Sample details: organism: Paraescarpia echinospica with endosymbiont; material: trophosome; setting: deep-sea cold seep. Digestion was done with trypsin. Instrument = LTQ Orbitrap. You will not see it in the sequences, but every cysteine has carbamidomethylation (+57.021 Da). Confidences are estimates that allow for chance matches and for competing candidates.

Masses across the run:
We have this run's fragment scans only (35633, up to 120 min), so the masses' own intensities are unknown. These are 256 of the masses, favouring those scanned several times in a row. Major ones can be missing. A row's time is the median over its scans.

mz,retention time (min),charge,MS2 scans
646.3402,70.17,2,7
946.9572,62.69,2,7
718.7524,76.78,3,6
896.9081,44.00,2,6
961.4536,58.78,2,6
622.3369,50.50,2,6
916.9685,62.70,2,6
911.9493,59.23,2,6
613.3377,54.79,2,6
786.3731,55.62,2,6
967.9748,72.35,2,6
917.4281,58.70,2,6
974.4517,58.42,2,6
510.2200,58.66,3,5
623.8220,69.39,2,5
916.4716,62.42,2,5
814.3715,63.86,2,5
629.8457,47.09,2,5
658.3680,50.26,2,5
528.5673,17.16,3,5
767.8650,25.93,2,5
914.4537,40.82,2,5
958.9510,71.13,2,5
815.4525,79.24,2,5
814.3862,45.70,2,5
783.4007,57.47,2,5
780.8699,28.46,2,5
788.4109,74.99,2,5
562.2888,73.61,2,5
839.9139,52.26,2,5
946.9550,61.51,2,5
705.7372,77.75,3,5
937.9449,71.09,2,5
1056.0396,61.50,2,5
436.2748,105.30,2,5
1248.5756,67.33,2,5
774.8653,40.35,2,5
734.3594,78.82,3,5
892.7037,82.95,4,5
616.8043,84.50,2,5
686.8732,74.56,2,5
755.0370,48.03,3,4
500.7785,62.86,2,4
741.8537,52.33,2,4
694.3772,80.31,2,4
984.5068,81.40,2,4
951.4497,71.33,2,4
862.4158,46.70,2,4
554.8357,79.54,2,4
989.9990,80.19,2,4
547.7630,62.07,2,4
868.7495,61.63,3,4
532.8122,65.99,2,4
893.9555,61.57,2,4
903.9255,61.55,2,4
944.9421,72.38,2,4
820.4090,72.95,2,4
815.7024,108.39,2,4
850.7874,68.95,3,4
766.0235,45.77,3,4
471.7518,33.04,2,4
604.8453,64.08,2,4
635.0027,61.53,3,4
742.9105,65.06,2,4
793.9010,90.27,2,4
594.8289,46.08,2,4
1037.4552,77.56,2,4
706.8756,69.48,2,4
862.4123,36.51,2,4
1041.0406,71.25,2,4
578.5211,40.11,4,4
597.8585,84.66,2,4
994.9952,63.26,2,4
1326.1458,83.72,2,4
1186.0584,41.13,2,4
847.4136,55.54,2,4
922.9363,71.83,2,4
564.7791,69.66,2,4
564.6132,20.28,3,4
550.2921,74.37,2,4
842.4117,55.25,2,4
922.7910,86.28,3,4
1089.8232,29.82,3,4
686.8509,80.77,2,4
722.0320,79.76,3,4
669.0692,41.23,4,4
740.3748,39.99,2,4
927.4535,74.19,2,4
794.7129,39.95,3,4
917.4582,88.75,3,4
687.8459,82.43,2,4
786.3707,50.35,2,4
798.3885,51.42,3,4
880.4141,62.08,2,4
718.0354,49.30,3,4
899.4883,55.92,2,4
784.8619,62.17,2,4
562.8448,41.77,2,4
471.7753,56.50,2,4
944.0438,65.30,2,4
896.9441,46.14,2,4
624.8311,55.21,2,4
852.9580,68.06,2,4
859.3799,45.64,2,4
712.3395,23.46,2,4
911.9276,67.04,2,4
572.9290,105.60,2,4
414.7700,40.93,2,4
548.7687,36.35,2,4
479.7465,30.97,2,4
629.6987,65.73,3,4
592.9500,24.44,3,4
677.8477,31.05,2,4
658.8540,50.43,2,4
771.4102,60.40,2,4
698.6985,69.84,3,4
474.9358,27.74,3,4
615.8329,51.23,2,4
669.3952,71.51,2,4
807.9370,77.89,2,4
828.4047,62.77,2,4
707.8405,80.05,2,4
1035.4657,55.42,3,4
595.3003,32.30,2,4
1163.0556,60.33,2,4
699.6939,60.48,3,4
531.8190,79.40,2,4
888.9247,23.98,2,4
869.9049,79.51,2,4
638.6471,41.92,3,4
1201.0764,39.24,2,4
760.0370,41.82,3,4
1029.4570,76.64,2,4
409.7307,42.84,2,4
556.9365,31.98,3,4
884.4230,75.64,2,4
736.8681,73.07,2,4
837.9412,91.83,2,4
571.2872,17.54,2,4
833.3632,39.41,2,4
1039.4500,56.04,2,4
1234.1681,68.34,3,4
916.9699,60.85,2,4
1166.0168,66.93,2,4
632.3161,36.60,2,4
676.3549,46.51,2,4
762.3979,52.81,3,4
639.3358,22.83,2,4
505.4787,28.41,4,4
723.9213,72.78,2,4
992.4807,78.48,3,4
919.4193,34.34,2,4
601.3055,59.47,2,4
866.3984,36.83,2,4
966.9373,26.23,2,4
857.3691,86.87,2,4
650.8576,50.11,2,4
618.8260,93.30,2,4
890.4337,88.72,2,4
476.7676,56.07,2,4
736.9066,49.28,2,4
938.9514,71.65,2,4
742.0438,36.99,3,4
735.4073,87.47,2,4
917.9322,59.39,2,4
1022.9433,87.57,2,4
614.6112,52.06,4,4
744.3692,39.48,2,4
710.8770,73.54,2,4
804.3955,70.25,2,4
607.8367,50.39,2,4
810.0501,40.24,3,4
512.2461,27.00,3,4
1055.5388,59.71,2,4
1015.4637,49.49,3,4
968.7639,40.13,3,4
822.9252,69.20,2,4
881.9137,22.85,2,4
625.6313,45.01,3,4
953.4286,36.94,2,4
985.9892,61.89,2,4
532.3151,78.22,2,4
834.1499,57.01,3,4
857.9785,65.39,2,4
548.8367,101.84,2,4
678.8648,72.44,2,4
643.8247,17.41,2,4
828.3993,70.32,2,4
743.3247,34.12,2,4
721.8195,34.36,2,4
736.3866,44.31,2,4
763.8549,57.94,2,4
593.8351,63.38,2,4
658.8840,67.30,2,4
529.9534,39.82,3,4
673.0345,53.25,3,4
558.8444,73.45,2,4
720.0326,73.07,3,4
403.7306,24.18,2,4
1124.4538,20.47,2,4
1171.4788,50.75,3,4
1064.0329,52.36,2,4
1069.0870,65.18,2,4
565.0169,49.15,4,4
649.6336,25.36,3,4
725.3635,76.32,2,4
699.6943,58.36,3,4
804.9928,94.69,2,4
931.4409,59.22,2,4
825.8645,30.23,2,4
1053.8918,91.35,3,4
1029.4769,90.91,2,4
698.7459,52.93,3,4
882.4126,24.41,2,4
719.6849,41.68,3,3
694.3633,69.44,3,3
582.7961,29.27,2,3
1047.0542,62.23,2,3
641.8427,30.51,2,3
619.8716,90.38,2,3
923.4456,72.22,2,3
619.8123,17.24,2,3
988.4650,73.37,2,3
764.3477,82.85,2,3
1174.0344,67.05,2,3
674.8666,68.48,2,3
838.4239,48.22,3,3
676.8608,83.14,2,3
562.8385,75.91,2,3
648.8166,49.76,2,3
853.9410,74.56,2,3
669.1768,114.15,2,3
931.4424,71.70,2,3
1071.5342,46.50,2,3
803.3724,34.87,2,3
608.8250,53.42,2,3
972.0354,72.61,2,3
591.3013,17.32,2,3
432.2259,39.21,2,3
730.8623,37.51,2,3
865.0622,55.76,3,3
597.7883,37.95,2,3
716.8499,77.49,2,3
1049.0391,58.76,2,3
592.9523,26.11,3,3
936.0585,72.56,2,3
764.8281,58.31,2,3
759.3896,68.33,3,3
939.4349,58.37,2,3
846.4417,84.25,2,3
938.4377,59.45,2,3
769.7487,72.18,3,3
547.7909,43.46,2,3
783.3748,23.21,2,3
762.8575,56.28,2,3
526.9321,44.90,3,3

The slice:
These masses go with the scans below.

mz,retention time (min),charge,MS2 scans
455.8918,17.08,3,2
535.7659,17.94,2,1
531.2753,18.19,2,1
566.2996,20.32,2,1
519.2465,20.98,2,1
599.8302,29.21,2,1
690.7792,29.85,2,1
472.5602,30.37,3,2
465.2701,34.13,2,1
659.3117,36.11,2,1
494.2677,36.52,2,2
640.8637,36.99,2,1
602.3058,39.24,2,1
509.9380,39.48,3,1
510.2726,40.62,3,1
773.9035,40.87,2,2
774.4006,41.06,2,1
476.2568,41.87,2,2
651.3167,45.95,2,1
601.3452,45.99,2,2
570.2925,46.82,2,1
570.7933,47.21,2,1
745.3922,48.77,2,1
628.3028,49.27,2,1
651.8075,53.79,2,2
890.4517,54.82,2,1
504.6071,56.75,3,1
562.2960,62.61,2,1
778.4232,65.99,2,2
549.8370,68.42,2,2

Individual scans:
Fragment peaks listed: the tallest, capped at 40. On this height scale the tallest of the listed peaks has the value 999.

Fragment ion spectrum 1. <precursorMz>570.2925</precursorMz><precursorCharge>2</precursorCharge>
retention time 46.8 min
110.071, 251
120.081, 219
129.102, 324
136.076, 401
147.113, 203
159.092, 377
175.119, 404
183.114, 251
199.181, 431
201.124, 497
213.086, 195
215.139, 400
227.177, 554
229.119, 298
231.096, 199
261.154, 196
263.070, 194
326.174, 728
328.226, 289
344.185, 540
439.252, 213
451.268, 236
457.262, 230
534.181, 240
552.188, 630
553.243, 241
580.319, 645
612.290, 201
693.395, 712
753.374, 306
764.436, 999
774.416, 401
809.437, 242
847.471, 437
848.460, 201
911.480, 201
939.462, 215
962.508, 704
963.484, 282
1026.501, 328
Rank 1: IDM[Oxidation]ALEYIR, 99%
Peak labels: 136.076 Y immonium, 175.119 y1, 201.124 a2, 229.119 b2, 451.268 y3, 580.319 y4, 693.395 y5, 764.436 y6, 847.471 y7-CH4SO, 911.480 y7, 1026.501 y8

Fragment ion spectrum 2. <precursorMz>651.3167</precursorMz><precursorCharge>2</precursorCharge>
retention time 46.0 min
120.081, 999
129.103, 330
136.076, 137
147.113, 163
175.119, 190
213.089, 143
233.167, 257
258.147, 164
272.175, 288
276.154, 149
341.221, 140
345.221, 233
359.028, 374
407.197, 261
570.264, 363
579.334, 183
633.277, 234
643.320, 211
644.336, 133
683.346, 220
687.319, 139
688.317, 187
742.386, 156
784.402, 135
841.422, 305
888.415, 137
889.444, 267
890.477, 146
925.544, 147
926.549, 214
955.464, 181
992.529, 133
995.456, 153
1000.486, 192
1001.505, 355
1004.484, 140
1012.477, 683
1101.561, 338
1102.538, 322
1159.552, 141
Rank 1: AAFGNGTLYMEK, 99%
Peak labels: 120.081 F immonium, 129.103 y1-H2O, 136.076 Y immonium, 147.113 y1, 258.147 y2-H2O, 276.154 y2, 407.197 y3, 570.264 y4, 683.346 y5, 784.402 y6, 841.422 y7, 955.464 y8, 995.456 y9-NH3, 1012.477 y9, 1159.552 y10

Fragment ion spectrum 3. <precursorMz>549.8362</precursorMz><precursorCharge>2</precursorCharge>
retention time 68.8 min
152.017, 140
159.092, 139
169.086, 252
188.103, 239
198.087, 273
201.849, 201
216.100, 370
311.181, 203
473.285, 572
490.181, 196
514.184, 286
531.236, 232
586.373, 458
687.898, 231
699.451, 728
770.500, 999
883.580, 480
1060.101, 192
Rank 1: NTLALILAGGR, 99%
Peak labels: 188.103 a2, 198.087 b2-H2O, 216.100 b2, 473.285 y5, 586.373 y6, 699.451 y7, 770.500 y8, 883.580 y9

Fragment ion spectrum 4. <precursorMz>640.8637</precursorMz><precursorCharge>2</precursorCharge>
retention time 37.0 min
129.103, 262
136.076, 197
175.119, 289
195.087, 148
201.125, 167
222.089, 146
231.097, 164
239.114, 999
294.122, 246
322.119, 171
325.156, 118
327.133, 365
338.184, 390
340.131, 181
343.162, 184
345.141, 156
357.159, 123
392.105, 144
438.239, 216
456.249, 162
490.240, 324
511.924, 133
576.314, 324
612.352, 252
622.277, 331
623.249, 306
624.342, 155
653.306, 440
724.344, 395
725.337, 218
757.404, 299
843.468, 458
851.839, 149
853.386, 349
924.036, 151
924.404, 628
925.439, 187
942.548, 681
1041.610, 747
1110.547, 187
Rank 1: THVVNEALGALR picked at isotope +1, 85%
Peak labels: 175.119 y1, 239.114 b2, 338.184 b3, 343.162 VNE internal, 843.468 y8, 942.548 y9, 1041.610 y10

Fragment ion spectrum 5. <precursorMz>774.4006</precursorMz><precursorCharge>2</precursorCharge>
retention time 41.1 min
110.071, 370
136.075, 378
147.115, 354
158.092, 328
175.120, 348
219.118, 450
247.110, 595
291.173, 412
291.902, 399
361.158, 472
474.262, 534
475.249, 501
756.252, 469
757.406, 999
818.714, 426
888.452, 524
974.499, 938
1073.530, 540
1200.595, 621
Rank 1: M[Oxidation]VNIVSGELNNAAAK picked at isotope +1, 55%
Peak labels: 147.115 y1, 219.118 a2, 247.110 b2, 361.158 b3, 474.262 y5, 974.499 y10, 1073.530 b10

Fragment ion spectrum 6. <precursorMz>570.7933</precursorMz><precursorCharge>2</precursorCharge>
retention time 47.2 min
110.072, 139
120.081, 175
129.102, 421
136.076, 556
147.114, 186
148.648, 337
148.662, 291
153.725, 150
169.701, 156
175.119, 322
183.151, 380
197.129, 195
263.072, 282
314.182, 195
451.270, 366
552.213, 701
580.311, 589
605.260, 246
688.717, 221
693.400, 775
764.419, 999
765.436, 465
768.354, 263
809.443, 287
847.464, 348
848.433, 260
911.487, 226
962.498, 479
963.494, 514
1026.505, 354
Rank 1: IDM[Oxidation]ALEYIR picked at isotope +1, 99%
Peak labels: 136.076 Y immonium, 175.119 y1, 451.270 y3, 580.311 y4, 693.400 y5, 764.419 y6, 911.487 y7, 962.498 y8-CH4SO, 963.494 y8-CH4SO iso1, 1026.505 y8

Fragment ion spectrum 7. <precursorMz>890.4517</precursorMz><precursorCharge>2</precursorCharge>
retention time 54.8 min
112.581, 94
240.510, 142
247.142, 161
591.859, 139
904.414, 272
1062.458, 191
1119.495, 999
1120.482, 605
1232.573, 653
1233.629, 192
Rank 1: VFSTLIGSAASAENQER, 90%
Peak labels: 247.142 b2, 904.414 y8, 1119.495 y11, 1232.573 y12

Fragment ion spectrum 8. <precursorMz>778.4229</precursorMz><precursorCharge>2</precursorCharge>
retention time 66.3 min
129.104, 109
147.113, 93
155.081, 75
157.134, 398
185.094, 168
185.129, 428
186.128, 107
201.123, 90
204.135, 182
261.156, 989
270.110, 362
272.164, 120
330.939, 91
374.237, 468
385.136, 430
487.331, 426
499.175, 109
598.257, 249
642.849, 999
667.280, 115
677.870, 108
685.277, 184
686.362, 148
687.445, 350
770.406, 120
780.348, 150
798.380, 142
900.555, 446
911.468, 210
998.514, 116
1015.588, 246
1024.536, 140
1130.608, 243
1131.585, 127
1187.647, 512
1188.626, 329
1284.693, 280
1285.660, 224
Rank 1: none found

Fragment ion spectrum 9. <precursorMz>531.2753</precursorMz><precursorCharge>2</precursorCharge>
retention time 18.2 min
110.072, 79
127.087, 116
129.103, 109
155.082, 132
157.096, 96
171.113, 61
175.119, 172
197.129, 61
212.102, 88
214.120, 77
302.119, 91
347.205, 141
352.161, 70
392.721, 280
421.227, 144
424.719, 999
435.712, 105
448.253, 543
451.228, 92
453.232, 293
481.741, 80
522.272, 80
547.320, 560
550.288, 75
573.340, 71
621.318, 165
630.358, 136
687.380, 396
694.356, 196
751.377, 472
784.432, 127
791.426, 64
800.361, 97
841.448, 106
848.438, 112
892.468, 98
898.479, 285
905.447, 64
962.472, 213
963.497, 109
Rank 1: VGGPGM[Oxidation]VTTAR, 99%
Peak labels: 127.087 GP-CO internal, 129.103 a2, 155.082 GP internal, 157.096 b2, 175.119 y1, 212.102 GGP internal, 214.120 b3, 302.119 PGM[Oxidation] internal, 347.205 y3, 392.721 y8-CH4SO++, 424.719 y8++, 448.253 y4, 451.228 b6-CH4SO, 453.232 y9++, 481.741 y10++, 522.272 prec-H2O++, 547.320 y5, 630.358 y6-CH4SO, 687.380 y7-CH4SO, 694.356 y6, 751.377 y7, 784.432 y8-CH4SO, 841.448 y9-CH4SO, 848.438 y8, 898.479 y10-CH4SO, 905.447 y9, 962.472 y10

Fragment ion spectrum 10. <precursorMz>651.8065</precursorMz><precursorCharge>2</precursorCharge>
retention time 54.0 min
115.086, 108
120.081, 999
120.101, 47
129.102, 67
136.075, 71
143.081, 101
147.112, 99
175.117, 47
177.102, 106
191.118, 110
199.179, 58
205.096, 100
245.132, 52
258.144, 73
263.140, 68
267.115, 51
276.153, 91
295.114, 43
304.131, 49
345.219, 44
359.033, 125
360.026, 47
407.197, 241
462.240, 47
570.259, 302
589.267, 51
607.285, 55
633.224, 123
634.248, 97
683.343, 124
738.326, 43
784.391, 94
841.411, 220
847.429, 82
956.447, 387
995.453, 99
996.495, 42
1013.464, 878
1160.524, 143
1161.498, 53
Against scan 2, this peptide measures about 0.98 Da heavier. Recurring here: that scan's y1, y2, y3, y4, y5, y6 and y7. Shifted by that mass: that scan's y8 to 956.447, y9 to 1013.464, y10 to 1160.524.
Rank 1: AAFGN[Deamidated]GTLYMEK, 98%
Peak labels: 115.086 a2, 120.081 F immonium, 129.102 y1-H2O, 136.075 Y immonium, 143.081 b2, 147.112 y1, 177.102 FG-CO internal, 205.096 FG internal, 258.144 y2-H2O, 276.153 y2, 407.197 y3, 570.259 y4, 607.285 y11-H2O++, 683.343 y5, 784.391 y6, 841.411 y7, 956.447 y8, 995.453 y9-H2O, 1013.464 y9, 1160.524 y10

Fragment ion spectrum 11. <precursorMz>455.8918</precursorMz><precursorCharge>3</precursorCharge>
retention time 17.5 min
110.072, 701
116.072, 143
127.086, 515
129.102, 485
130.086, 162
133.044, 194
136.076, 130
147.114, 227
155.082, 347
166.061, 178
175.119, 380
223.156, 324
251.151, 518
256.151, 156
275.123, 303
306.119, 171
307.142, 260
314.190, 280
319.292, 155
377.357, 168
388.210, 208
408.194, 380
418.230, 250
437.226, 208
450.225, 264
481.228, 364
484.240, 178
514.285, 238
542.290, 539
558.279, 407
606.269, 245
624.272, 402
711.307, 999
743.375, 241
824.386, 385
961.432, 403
Rank 1: GPLHHISSETCK, 99%
Peak labels: 110.072 H immonium, 127.086 a2, 129.102 y1-H2O, 130.086 y1-NH3, 133.044 C(cam) immonium, 147.114 y1, 155.082 b2, 223.156 LH-CO internal, 251.151 LH internal, 307.142 y2, 388.210 LHH internal, 408.194 y3, 450.225 prec-NH3+++, 481.228 y8++, 542.290 b5, 606.269 y5-H2O, 624.272 y5, 711.307 y6, 824.386 y7, 961.432 y8

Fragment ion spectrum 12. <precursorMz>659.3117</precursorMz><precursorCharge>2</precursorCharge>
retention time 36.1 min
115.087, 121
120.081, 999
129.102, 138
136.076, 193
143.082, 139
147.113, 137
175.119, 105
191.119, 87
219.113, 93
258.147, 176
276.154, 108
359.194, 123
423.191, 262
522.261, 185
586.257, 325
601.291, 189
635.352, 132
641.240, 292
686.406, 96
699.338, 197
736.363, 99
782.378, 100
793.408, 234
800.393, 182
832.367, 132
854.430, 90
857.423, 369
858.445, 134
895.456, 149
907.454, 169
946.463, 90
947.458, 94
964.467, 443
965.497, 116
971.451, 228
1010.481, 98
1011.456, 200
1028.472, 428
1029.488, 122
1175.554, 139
Compared with scan 2, this peptide measures about 15.99 Da heavier. Shared peaks include scan 2's y1 and y2. Shifted by that mass: that scan's y3 to 423.191, y4 to 586.257, y5 to 699.338, y6 to 800.393, y8 to 971.451.
Rank 1: AAFGNGTLYM[Oxidation]EK, 99%
Peak labels: 115.087 a2, 120.081 F immonium, 129.102 y1-H2O, 136.076 Y immonium, 143.082 b2, 147.113 y1, 191.119 AF-CO internal, 219.113 AF internal, 258.147 y2-H2O, 276.154 y2, 359.194 y3-CH4SO, 423.191 y3, 586.257 y4, 699.338 y5, 782.378 y6-H2O, 793.408 y7-CH4SO, 800.393 y6, 907.454 y8-CH4SO, 971.451 y8, 1011.456 y9-NH3, 1028.472 y9, 1175.554 y10

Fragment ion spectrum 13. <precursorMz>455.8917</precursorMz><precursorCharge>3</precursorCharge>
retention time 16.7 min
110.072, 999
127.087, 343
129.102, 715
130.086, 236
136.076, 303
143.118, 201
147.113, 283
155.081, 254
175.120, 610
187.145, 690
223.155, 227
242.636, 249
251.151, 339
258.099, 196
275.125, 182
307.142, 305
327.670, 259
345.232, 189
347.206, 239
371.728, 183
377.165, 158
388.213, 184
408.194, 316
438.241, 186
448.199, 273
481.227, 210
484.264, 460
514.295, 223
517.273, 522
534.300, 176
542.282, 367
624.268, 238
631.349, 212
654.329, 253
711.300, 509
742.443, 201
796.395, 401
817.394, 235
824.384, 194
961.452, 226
The same precursor as scan 11. Recurring here: that scan's y1, y2, y3, y5, y6, y7, y8 and y8++.
Rank 1: GPLHHISSETCK, 99%
Peak labels: 110.072 H immonium, 127.087 a2, 129.102 y1-H2O, 130.086 y1-NH3, 147.113 y1, 155.081 b2, 307.142 y2, 388.213 LHH internal, 408.194 y3, 481.227 y8++, 542.282 b5, 624.268 y5, 711.300 y6, 824.384 y7, 961.452 y8

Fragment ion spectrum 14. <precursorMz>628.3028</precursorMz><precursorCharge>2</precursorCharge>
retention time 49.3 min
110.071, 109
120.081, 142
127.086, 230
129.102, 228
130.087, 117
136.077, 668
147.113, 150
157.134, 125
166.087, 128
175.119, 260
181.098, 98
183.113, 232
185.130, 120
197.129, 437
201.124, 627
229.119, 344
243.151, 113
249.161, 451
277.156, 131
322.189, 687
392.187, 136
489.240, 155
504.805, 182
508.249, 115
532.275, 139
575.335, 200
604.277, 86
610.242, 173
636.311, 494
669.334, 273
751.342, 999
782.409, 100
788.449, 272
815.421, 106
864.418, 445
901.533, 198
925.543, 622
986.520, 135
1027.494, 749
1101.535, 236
Rank 1: EVYIDQADFR, 99%
Peak labels: 120.081 F immonium, 136.077 Y immonium, 175.119 y1, 201.124 a2, 229.119 b2, 249.161 YI-CO internal, 277.156 YI internal, 322.189 y2, 392.187 b3, 508.249 y4, 636.311 y5, 751.342 y6, 864.418 y7, 1027.494 y8

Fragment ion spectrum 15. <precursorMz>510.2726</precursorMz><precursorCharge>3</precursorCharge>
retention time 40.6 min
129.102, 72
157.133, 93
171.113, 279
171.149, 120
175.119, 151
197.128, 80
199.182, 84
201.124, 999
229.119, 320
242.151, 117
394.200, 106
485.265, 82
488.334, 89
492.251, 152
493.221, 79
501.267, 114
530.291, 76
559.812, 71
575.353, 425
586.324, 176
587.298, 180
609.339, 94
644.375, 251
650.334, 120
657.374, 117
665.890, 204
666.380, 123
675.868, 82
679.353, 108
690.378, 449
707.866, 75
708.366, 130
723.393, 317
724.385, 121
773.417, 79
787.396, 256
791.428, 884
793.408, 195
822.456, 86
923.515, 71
Rank 1: LGALDATVHTVM[Oxidation]AGR picked at isotope +1, 99%
Peak labels: 171.113 b2, 175.119 y1, 242.151 b3, 394.200 y7++, 587.298 y11++, 650.334 y6, 675.868 y14-CH4SO++, 679.353 y13++, 707.866 y14++, 708.366 y14++ iso1, 723.393 y7-CH4SO, 787.396 y7, 923.515 y9-CH4SO

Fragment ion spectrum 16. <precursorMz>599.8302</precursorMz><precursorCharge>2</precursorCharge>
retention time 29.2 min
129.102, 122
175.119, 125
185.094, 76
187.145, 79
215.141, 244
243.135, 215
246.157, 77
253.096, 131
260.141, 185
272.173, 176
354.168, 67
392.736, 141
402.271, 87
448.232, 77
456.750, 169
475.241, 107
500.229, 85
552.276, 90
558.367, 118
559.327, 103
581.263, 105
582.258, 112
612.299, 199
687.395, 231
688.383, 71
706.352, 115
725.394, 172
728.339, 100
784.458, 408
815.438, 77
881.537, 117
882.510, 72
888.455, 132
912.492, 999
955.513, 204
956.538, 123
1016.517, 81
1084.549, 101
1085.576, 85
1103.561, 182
Rank 1: IEGNPEGVALAK picked at isotope +1, 99%
Peak labels: 129.102 y1-H2O, 215.141 a2, 243.135 b2, 392.736 y8++, 402.271 y4, 558.367 y6, 687.395 y7, 784.458 y8, 955.513 y10, 1084.549 y11

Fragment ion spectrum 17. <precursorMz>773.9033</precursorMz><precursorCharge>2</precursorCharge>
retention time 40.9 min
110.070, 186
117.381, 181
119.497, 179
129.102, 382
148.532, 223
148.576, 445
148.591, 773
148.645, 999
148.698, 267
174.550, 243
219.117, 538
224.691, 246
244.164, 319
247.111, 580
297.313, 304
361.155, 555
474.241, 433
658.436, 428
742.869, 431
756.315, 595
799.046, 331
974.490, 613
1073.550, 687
Rank 1: M[Oxidation]VNIVSGELNNAAAK, 90%
Peak labels: 129.102 y1-H2O, 219.117 a2, 247.111 b2, 361.155 b3, 474.241 b4, 974.490 y10, 1073.550 b10

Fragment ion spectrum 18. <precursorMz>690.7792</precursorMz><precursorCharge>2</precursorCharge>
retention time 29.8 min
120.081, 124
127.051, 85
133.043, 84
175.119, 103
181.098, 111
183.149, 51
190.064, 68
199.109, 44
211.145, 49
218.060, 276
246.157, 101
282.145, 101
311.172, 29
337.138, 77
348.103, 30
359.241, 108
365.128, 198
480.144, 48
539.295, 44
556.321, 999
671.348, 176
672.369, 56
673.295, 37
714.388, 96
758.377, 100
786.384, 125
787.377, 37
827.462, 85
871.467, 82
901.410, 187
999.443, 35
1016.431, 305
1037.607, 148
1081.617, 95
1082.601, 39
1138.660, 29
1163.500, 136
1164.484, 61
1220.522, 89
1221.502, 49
Rank 1: CGFDDDDPNVAR, 99%
Peak labels: 120.081 F immonium, 133.043 a1, 175.119 y1, 190.064 a2, 218.060 b2, 246.157 y2, 311.172 PNV internal, 365.128 b3, 539.295 y5-NH3, 556.321 y5, 671.348 y6, 901.410 y8, 1016.431 y9, 1163.500 y10, 1220.522 y11

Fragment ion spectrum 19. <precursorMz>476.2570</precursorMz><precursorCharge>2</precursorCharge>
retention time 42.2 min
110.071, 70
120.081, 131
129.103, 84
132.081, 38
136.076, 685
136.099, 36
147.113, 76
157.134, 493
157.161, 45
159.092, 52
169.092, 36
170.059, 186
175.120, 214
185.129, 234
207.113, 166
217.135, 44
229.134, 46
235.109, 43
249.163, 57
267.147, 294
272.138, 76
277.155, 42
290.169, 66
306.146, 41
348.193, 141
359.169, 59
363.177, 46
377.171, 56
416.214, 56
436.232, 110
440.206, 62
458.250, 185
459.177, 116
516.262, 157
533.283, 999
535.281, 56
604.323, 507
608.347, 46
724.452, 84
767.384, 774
Rank 1: ALYAPFNR, 95%
Peak labels: 120.081 F immonium, 136.076 Y immonium, 157.134 a2, 175.120 y1, 185.129 b2, 207.113 YA-CO internal, 235.109 YA internal, 249.163 LY-CO internal, 267.147 y4++, 272.138 y2-NH3, 277.155 LY internal, 348.193 b3, 436.232 y3, 516.262 y4-NH3, 533.283 y4, 604.323 y5, 767.384 y6

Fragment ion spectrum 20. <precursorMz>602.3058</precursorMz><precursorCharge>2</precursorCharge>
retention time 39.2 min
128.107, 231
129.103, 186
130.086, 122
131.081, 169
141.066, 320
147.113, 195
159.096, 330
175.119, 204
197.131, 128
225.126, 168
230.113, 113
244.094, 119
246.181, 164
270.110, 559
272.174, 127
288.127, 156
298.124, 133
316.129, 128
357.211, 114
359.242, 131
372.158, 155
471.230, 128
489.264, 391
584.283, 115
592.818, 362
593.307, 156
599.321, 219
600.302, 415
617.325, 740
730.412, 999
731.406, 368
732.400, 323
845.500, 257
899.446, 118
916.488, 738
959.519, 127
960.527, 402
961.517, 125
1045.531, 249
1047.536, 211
Rank 1: GTEWIQNEVK, 99%
Peak labels: 129.103 y1-H2O, 130.086 y1-NH3, 131.081 a2, 141.066 b2-H2O, 147.113 y1, 244.094 NE internal, 246.181 y2, 270.110 b3-H2O, 316.129 EW internal, 357.211 y3-H2O, 489.264 y4, 600.302 y5-NH3, 617.325 y5, 730.412 y6, 916.488 y7, 1045.531 y8

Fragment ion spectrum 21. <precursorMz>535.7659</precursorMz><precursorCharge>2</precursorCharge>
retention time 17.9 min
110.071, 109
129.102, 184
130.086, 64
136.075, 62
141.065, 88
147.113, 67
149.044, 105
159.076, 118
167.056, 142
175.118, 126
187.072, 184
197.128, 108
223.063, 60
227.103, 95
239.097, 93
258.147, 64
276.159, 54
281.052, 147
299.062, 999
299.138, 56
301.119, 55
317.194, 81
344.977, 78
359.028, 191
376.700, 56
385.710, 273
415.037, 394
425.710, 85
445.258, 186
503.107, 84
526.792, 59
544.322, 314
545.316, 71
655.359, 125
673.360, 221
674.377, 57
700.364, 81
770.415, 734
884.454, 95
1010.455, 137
Rank 1: ADNPEVQAAR, 99%
Peak labels: 159.076 a2, 175.118 y1, 187.072 b2, 227.103 PE internal, 301.119 b3, 317.194 y3, 376.700 y7-H2O++, 385.710 y7++, 445.258 y4, 544.322 y5, 655.359 y6-H2O, 673.360 y6, 770.415 y7, 884.454 y8

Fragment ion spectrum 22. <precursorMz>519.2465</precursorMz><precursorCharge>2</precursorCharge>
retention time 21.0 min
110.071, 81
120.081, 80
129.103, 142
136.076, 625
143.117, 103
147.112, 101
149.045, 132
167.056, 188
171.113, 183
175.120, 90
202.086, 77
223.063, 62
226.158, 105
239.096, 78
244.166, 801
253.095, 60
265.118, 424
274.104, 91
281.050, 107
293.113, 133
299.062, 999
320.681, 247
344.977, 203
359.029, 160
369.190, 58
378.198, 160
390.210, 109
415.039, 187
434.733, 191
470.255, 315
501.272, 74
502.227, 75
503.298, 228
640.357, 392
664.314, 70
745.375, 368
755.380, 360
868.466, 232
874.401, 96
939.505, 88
Rank 1: YESGELDPK, 65%
Peak labels: 129.103 y1-H2O, 136.076 Y immonium, 147.112 y1, 244.166 y2, 265.118 a2, 274.104 ESG internal, 293.113 b2, 745.375 y7, 874.401 y8

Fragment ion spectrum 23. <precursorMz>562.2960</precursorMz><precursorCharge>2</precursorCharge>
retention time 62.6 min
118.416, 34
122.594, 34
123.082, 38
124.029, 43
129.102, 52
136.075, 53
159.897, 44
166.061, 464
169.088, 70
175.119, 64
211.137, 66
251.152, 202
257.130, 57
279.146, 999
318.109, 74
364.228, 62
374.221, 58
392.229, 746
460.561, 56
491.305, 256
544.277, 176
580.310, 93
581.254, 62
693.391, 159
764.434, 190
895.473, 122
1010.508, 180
Relative to scan 1, this peptide measures about 15.99 Da lighter. Recurring here: scan 1's y1, y4, y5 and y6. Shifted by that mass: that scan's y7 to 895.473, y8 to 1010.508.
Rank 1: IDMALEYIR, 99%
Peak labels: 136.075 Y immonium, 175.119 y1, 318.109 DMA internal, 544.277 b5, 580.310 y4, 693.391 y5, 764.434 y6, 895.473 y7, 1010.508 y8

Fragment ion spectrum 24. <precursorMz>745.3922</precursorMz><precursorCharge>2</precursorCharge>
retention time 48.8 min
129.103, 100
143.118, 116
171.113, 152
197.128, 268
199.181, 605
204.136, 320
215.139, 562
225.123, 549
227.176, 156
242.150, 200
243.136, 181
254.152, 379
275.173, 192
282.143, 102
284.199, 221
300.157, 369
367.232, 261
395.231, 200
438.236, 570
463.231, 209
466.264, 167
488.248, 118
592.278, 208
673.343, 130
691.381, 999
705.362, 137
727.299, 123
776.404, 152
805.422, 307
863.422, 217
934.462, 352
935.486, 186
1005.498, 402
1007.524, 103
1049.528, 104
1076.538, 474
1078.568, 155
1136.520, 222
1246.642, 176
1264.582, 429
Rank 1: ELGLAAENPGVYAGK picked at isotope +1, 99%
Peak labels: 129.103 y1-H2O, 143.118 LG-CO internal, 171.113 LG internal, 204.136 y2, 215.139 a2, 225.123 b2-H2O, 242.150 GLA internal, 243.136 b2, 254.152 PGV internal, 275.173 y3, 282.143 b3-H2O, 284.199 LGL internal, 300.157 b3, 395.231 b4-H2O, 438.236 y4, 466.264 b5-H2O, 488.248 PGVYA internal, 691.381 y7, 805.422 y8, 934.462 y9, 1005.498 y10, 1076.538 y11, 1246.642 y13

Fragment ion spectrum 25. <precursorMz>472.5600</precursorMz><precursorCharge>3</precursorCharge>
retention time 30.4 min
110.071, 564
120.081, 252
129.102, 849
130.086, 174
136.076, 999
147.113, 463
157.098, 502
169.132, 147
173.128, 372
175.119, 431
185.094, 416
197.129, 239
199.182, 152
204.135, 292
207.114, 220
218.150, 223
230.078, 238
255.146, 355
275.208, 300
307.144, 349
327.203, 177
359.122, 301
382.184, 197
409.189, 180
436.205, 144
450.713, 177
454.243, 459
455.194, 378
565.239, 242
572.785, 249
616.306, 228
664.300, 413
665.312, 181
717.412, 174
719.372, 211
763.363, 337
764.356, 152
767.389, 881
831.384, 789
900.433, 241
Rank 1: SPSPFHVVEECK, 99%
Peak labels: 110.071 H immonium, 120.081 F immonium, 129.102 y1-H2O, 130.086 y1-NH3, 147.113 y1, 157.098 a2, 185.094 b2, 307.144 y2, 382.184 y6++, 450.713 y7++, 565.239 y4, 572.785 y9++, 664.300 y5, 763.363 y6, 900.433 y7

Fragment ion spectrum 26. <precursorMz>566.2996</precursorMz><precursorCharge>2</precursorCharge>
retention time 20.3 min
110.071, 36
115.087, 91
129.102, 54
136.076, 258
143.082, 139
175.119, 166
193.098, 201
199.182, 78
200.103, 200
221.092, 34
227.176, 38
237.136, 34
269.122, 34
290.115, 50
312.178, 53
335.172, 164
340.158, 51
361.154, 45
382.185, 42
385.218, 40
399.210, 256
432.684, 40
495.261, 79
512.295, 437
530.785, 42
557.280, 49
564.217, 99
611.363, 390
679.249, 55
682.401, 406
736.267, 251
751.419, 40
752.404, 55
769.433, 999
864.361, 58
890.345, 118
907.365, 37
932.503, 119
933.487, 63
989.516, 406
Rank 1: AAGYSAVISHR, 99%
Peak labels: 110.071 H immonium, 115.087 a2, 136.076 Y immonium, 143.082 b2, 175.119 y1, 193.098 GY-CO internal, 200.103 b3, 221.092 GY internal, 312.178 y2, 382.185 y3-NH3, 385.218 y7++, 399.210 y3, 495.261 y9++, 512.295 y4, 530.785 y10++, 611.363 y5, 682.401 y6, 751.419 y7-H2O, 752.404 y7-NH3, 769.433 y7, 932.503 y8, 989.516 y9

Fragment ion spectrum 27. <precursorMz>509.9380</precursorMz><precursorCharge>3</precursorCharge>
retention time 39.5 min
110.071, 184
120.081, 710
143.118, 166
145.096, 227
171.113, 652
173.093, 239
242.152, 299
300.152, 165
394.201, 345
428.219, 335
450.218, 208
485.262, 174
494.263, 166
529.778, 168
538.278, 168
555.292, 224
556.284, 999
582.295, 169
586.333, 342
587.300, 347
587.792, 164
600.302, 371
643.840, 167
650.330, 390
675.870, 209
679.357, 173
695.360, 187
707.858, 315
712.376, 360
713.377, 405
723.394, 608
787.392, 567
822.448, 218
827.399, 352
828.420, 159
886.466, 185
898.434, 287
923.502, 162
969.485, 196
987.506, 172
Rank 1: LGALDATVHTVM[Oxidation]AGR, 99%
Peak labels: 110.071 H immonium, 143.118 a2, 171.113 b2, 173.093 AT internal, 242.152 b3, 394.201 y7++, 450.218 y4, 485.262 y9-H2O++, 494.263 y9++, 529.778 y10++, 555.292 y11-CH4SO++, 586.333 y6-CH4SO, 587.300 y11++, 643.840 y12++, 650.330 y6, 675.870 y14-CH4SO++, 679.357 y13++, 707.858 y14++, 723.394 b8-H2O, 787.392 y7, 886.466 y8, 969.485 y9-H2O, 987.506 y9

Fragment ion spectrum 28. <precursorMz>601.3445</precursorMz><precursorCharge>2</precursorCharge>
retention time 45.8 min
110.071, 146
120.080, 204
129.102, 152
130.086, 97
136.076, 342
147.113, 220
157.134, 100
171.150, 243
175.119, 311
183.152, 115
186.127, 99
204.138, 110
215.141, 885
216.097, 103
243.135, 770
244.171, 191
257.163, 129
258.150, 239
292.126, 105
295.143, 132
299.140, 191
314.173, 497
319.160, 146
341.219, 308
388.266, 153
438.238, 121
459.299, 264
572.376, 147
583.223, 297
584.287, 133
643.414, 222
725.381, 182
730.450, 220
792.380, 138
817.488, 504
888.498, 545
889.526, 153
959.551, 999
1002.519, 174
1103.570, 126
Rank 1: LEAASSALAQLK, 99%
Peak labels: 129.102 y1-H2O, 130.086 y1-NH3, 147.113 y1, 215.141 a2, 243.135 b2, 314.173 b3, 459.299 y4, 572.376 y5, 643.414 y6, 725.381 b8-H2O, 730.450 y7, 817.488 y8, 888.498 y9, 959.551 y10

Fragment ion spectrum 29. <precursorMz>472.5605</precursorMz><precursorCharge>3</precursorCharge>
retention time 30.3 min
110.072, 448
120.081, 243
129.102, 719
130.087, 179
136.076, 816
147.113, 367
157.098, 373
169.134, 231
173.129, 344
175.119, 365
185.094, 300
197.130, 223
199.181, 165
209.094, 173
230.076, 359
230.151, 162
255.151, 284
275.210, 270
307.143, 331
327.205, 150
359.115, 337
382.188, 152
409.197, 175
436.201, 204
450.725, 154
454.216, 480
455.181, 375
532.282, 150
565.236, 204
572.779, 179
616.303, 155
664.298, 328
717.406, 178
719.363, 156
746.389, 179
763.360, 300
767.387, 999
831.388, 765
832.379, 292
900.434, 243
The same precursor as scan 25 and at about the same time. Shared peaks include scan 25's y2, y4, y5, y6, y6++, y7, y7++ and y9++.
Rank 1: SPSPFHVVEECK, 99%
Peak labels: 110.072 H immonium, 120.081 F immonium, 129.102 y1-H2O, 130.087 y1-NH3, 147.113 y1, 157.098 a2, 185.094 b2, 307.143 y2, 382.188 y6++, 450.725 y7++, 565.236 y4, 572.779 y9++, 616.303 y10++, 664.298 y5, 763.360 y6, 900.434 y7

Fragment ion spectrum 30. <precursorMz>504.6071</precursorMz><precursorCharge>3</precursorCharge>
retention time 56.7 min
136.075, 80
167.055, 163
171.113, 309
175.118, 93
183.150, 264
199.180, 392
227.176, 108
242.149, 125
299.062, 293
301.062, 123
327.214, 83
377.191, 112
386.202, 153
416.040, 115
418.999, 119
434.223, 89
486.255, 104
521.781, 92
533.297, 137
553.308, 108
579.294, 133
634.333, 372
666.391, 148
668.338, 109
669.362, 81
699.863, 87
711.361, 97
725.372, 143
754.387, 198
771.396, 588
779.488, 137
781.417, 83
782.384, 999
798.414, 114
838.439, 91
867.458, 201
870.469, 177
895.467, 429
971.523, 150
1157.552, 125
Relative to scan 27, this peptide measures about 15.99 Da lighter. Recurring here: that scan's b2 and b3. Shifted by that mass, divided by the ion's charge: that scan's y4 to 434.223, y6 to 634.333, y7 to 771.396, y7++ to 386.202, y8 to 870.469.
Rank 1: LGALDATVHTVMAGR, 99%
Peak labels: 171.113 b2, 175.118 y1, 242.149 b3, 377.191 y7-H2O++, 386.202 y7++, 434.223 y4, 486.255 y9++, 521.781 y10++, 533.297 y5, 579.294 y11++, 634.333 y6, 699.863 y14++, 771.396 y7, 870.469 y8, 971.523 y9, 1157.552 y11

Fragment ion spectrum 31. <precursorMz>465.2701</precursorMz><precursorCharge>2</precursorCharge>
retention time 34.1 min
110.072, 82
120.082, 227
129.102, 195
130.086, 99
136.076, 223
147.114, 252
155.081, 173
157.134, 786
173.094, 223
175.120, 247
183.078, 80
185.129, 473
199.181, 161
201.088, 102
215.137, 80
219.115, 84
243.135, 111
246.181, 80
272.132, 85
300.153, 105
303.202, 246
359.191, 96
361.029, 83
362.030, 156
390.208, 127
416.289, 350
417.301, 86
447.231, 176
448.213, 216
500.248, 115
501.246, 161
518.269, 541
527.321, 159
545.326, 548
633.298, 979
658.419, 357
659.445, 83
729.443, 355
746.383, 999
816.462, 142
Rank 1: EAALELGVK, 99%
Peak labels: 129.102 y1-H2O, 130.086 y1-NH3, 147.114 y1, 173.094 a2, 183.078 b2-H2O, 201.088 b2, 246.181 y2, 303.202 y3, 416.289 y4, 527.321 y5-H2O, 545.326 y5, 658.419 y6, 729.443 y7

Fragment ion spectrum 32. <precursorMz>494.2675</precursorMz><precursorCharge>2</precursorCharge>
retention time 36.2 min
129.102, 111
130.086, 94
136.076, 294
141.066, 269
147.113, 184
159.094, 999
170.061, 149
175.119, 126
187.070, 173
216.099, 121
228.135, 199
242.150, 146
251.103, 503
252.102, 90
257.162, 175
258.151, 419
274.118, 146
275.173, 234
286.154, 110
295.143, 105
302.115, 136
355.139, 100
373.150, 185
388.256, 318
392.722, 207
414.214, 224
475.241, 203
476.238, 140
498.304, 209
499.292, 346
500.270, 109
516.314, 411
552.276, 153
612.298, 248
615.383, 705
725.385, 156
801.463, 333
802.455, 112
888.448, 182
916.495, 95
Rank 1: ADWVQIQK, 99%
Peak labels: 129.102 y1-H2O, 130.086 y1-NH3, 147.113 y1, 159.094 W immonium, 187.070 b2, 228.135 VQ internal, 242.150 QI internal, 257.162 y2-H2O, 274.118 DW-CO internal, 275.173 y2, 286.154 WV internal, 302.115 DW internal, 355.139 b3-H2O, 373.150 b3, 388.256 y3, 392.722 y6-NH3++, 414.214 WVQ internal, 498.304 y4-H2O, 499.292 y4-NH3, 516.314 y4, 615.383 y5, 801.463 y6, 916.495 y7
Likely interfering peptide: NYPSQYLHYHR/3 at m/z 493.24, with 175.119 y1, 475.241 y3, 612.298 y4, 725.385 y5, 888.448 y6

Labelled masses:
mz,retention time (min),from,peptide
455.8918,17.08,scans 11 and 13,GPLHHISSETCK
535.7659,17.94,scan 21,ADNPEVQAAR
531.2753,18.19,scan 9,VGGPGM[Oxidation]VTTAR
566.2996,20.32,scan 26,AAGYSAVISHR
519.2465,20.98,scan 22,YESGELDPK (uncertain)
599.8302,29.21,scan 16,IEGNPEGVALAK picked at isotope +1
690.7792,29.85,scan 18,CGFDDDDPNVAR
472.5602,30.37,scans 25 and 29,SPSPFHVVEECK
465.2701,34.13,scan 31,EAALELGVK
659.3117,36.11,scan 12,AAFGNGTLYM[Oxidation]EK
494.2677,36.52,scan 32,ADWVQIQK
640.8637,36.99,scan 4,THVVNEALGALR picked at isotope +1
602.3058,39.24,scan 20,GTEWIQNEVK
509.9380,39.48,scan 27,LGALDATVHTVM[Oxidation]AGR
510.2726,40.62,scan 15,LGALDATVHTVM[Oxidation]AGR picked at isotope +1
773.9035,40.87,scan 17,M[Oxidation]VNIVSGELNNAAAK
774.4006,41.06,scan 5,M[Oxidation]VNIVSGELNNAAAK picked at isotope +1 (uncertain)
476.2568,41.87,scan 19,ALYAPFNR
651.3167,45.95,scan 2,AAFGNGTLYMEK
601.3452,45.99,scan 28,LEAASSALAQLK
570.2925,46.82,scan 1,IDM[Oxidation]ALEYIR
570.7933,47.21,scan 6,IDM[Oxidation]ALEYIR picked at isotope +1
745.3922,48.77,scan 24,ELGLAAENPGVYAGK picked at isotope +1
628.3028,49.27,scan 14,EVYIDQADFR
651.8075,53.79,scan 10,AAFGN[Deamidated]GTLYMEK
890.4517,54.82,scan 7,VFSTLIGSAASAENQER
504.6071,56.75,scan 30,LGALDATVHTVMAGR
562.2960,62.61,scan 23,IDMALEYIR
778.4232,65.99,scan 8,no label
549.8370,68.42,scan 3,NTLALILAGGR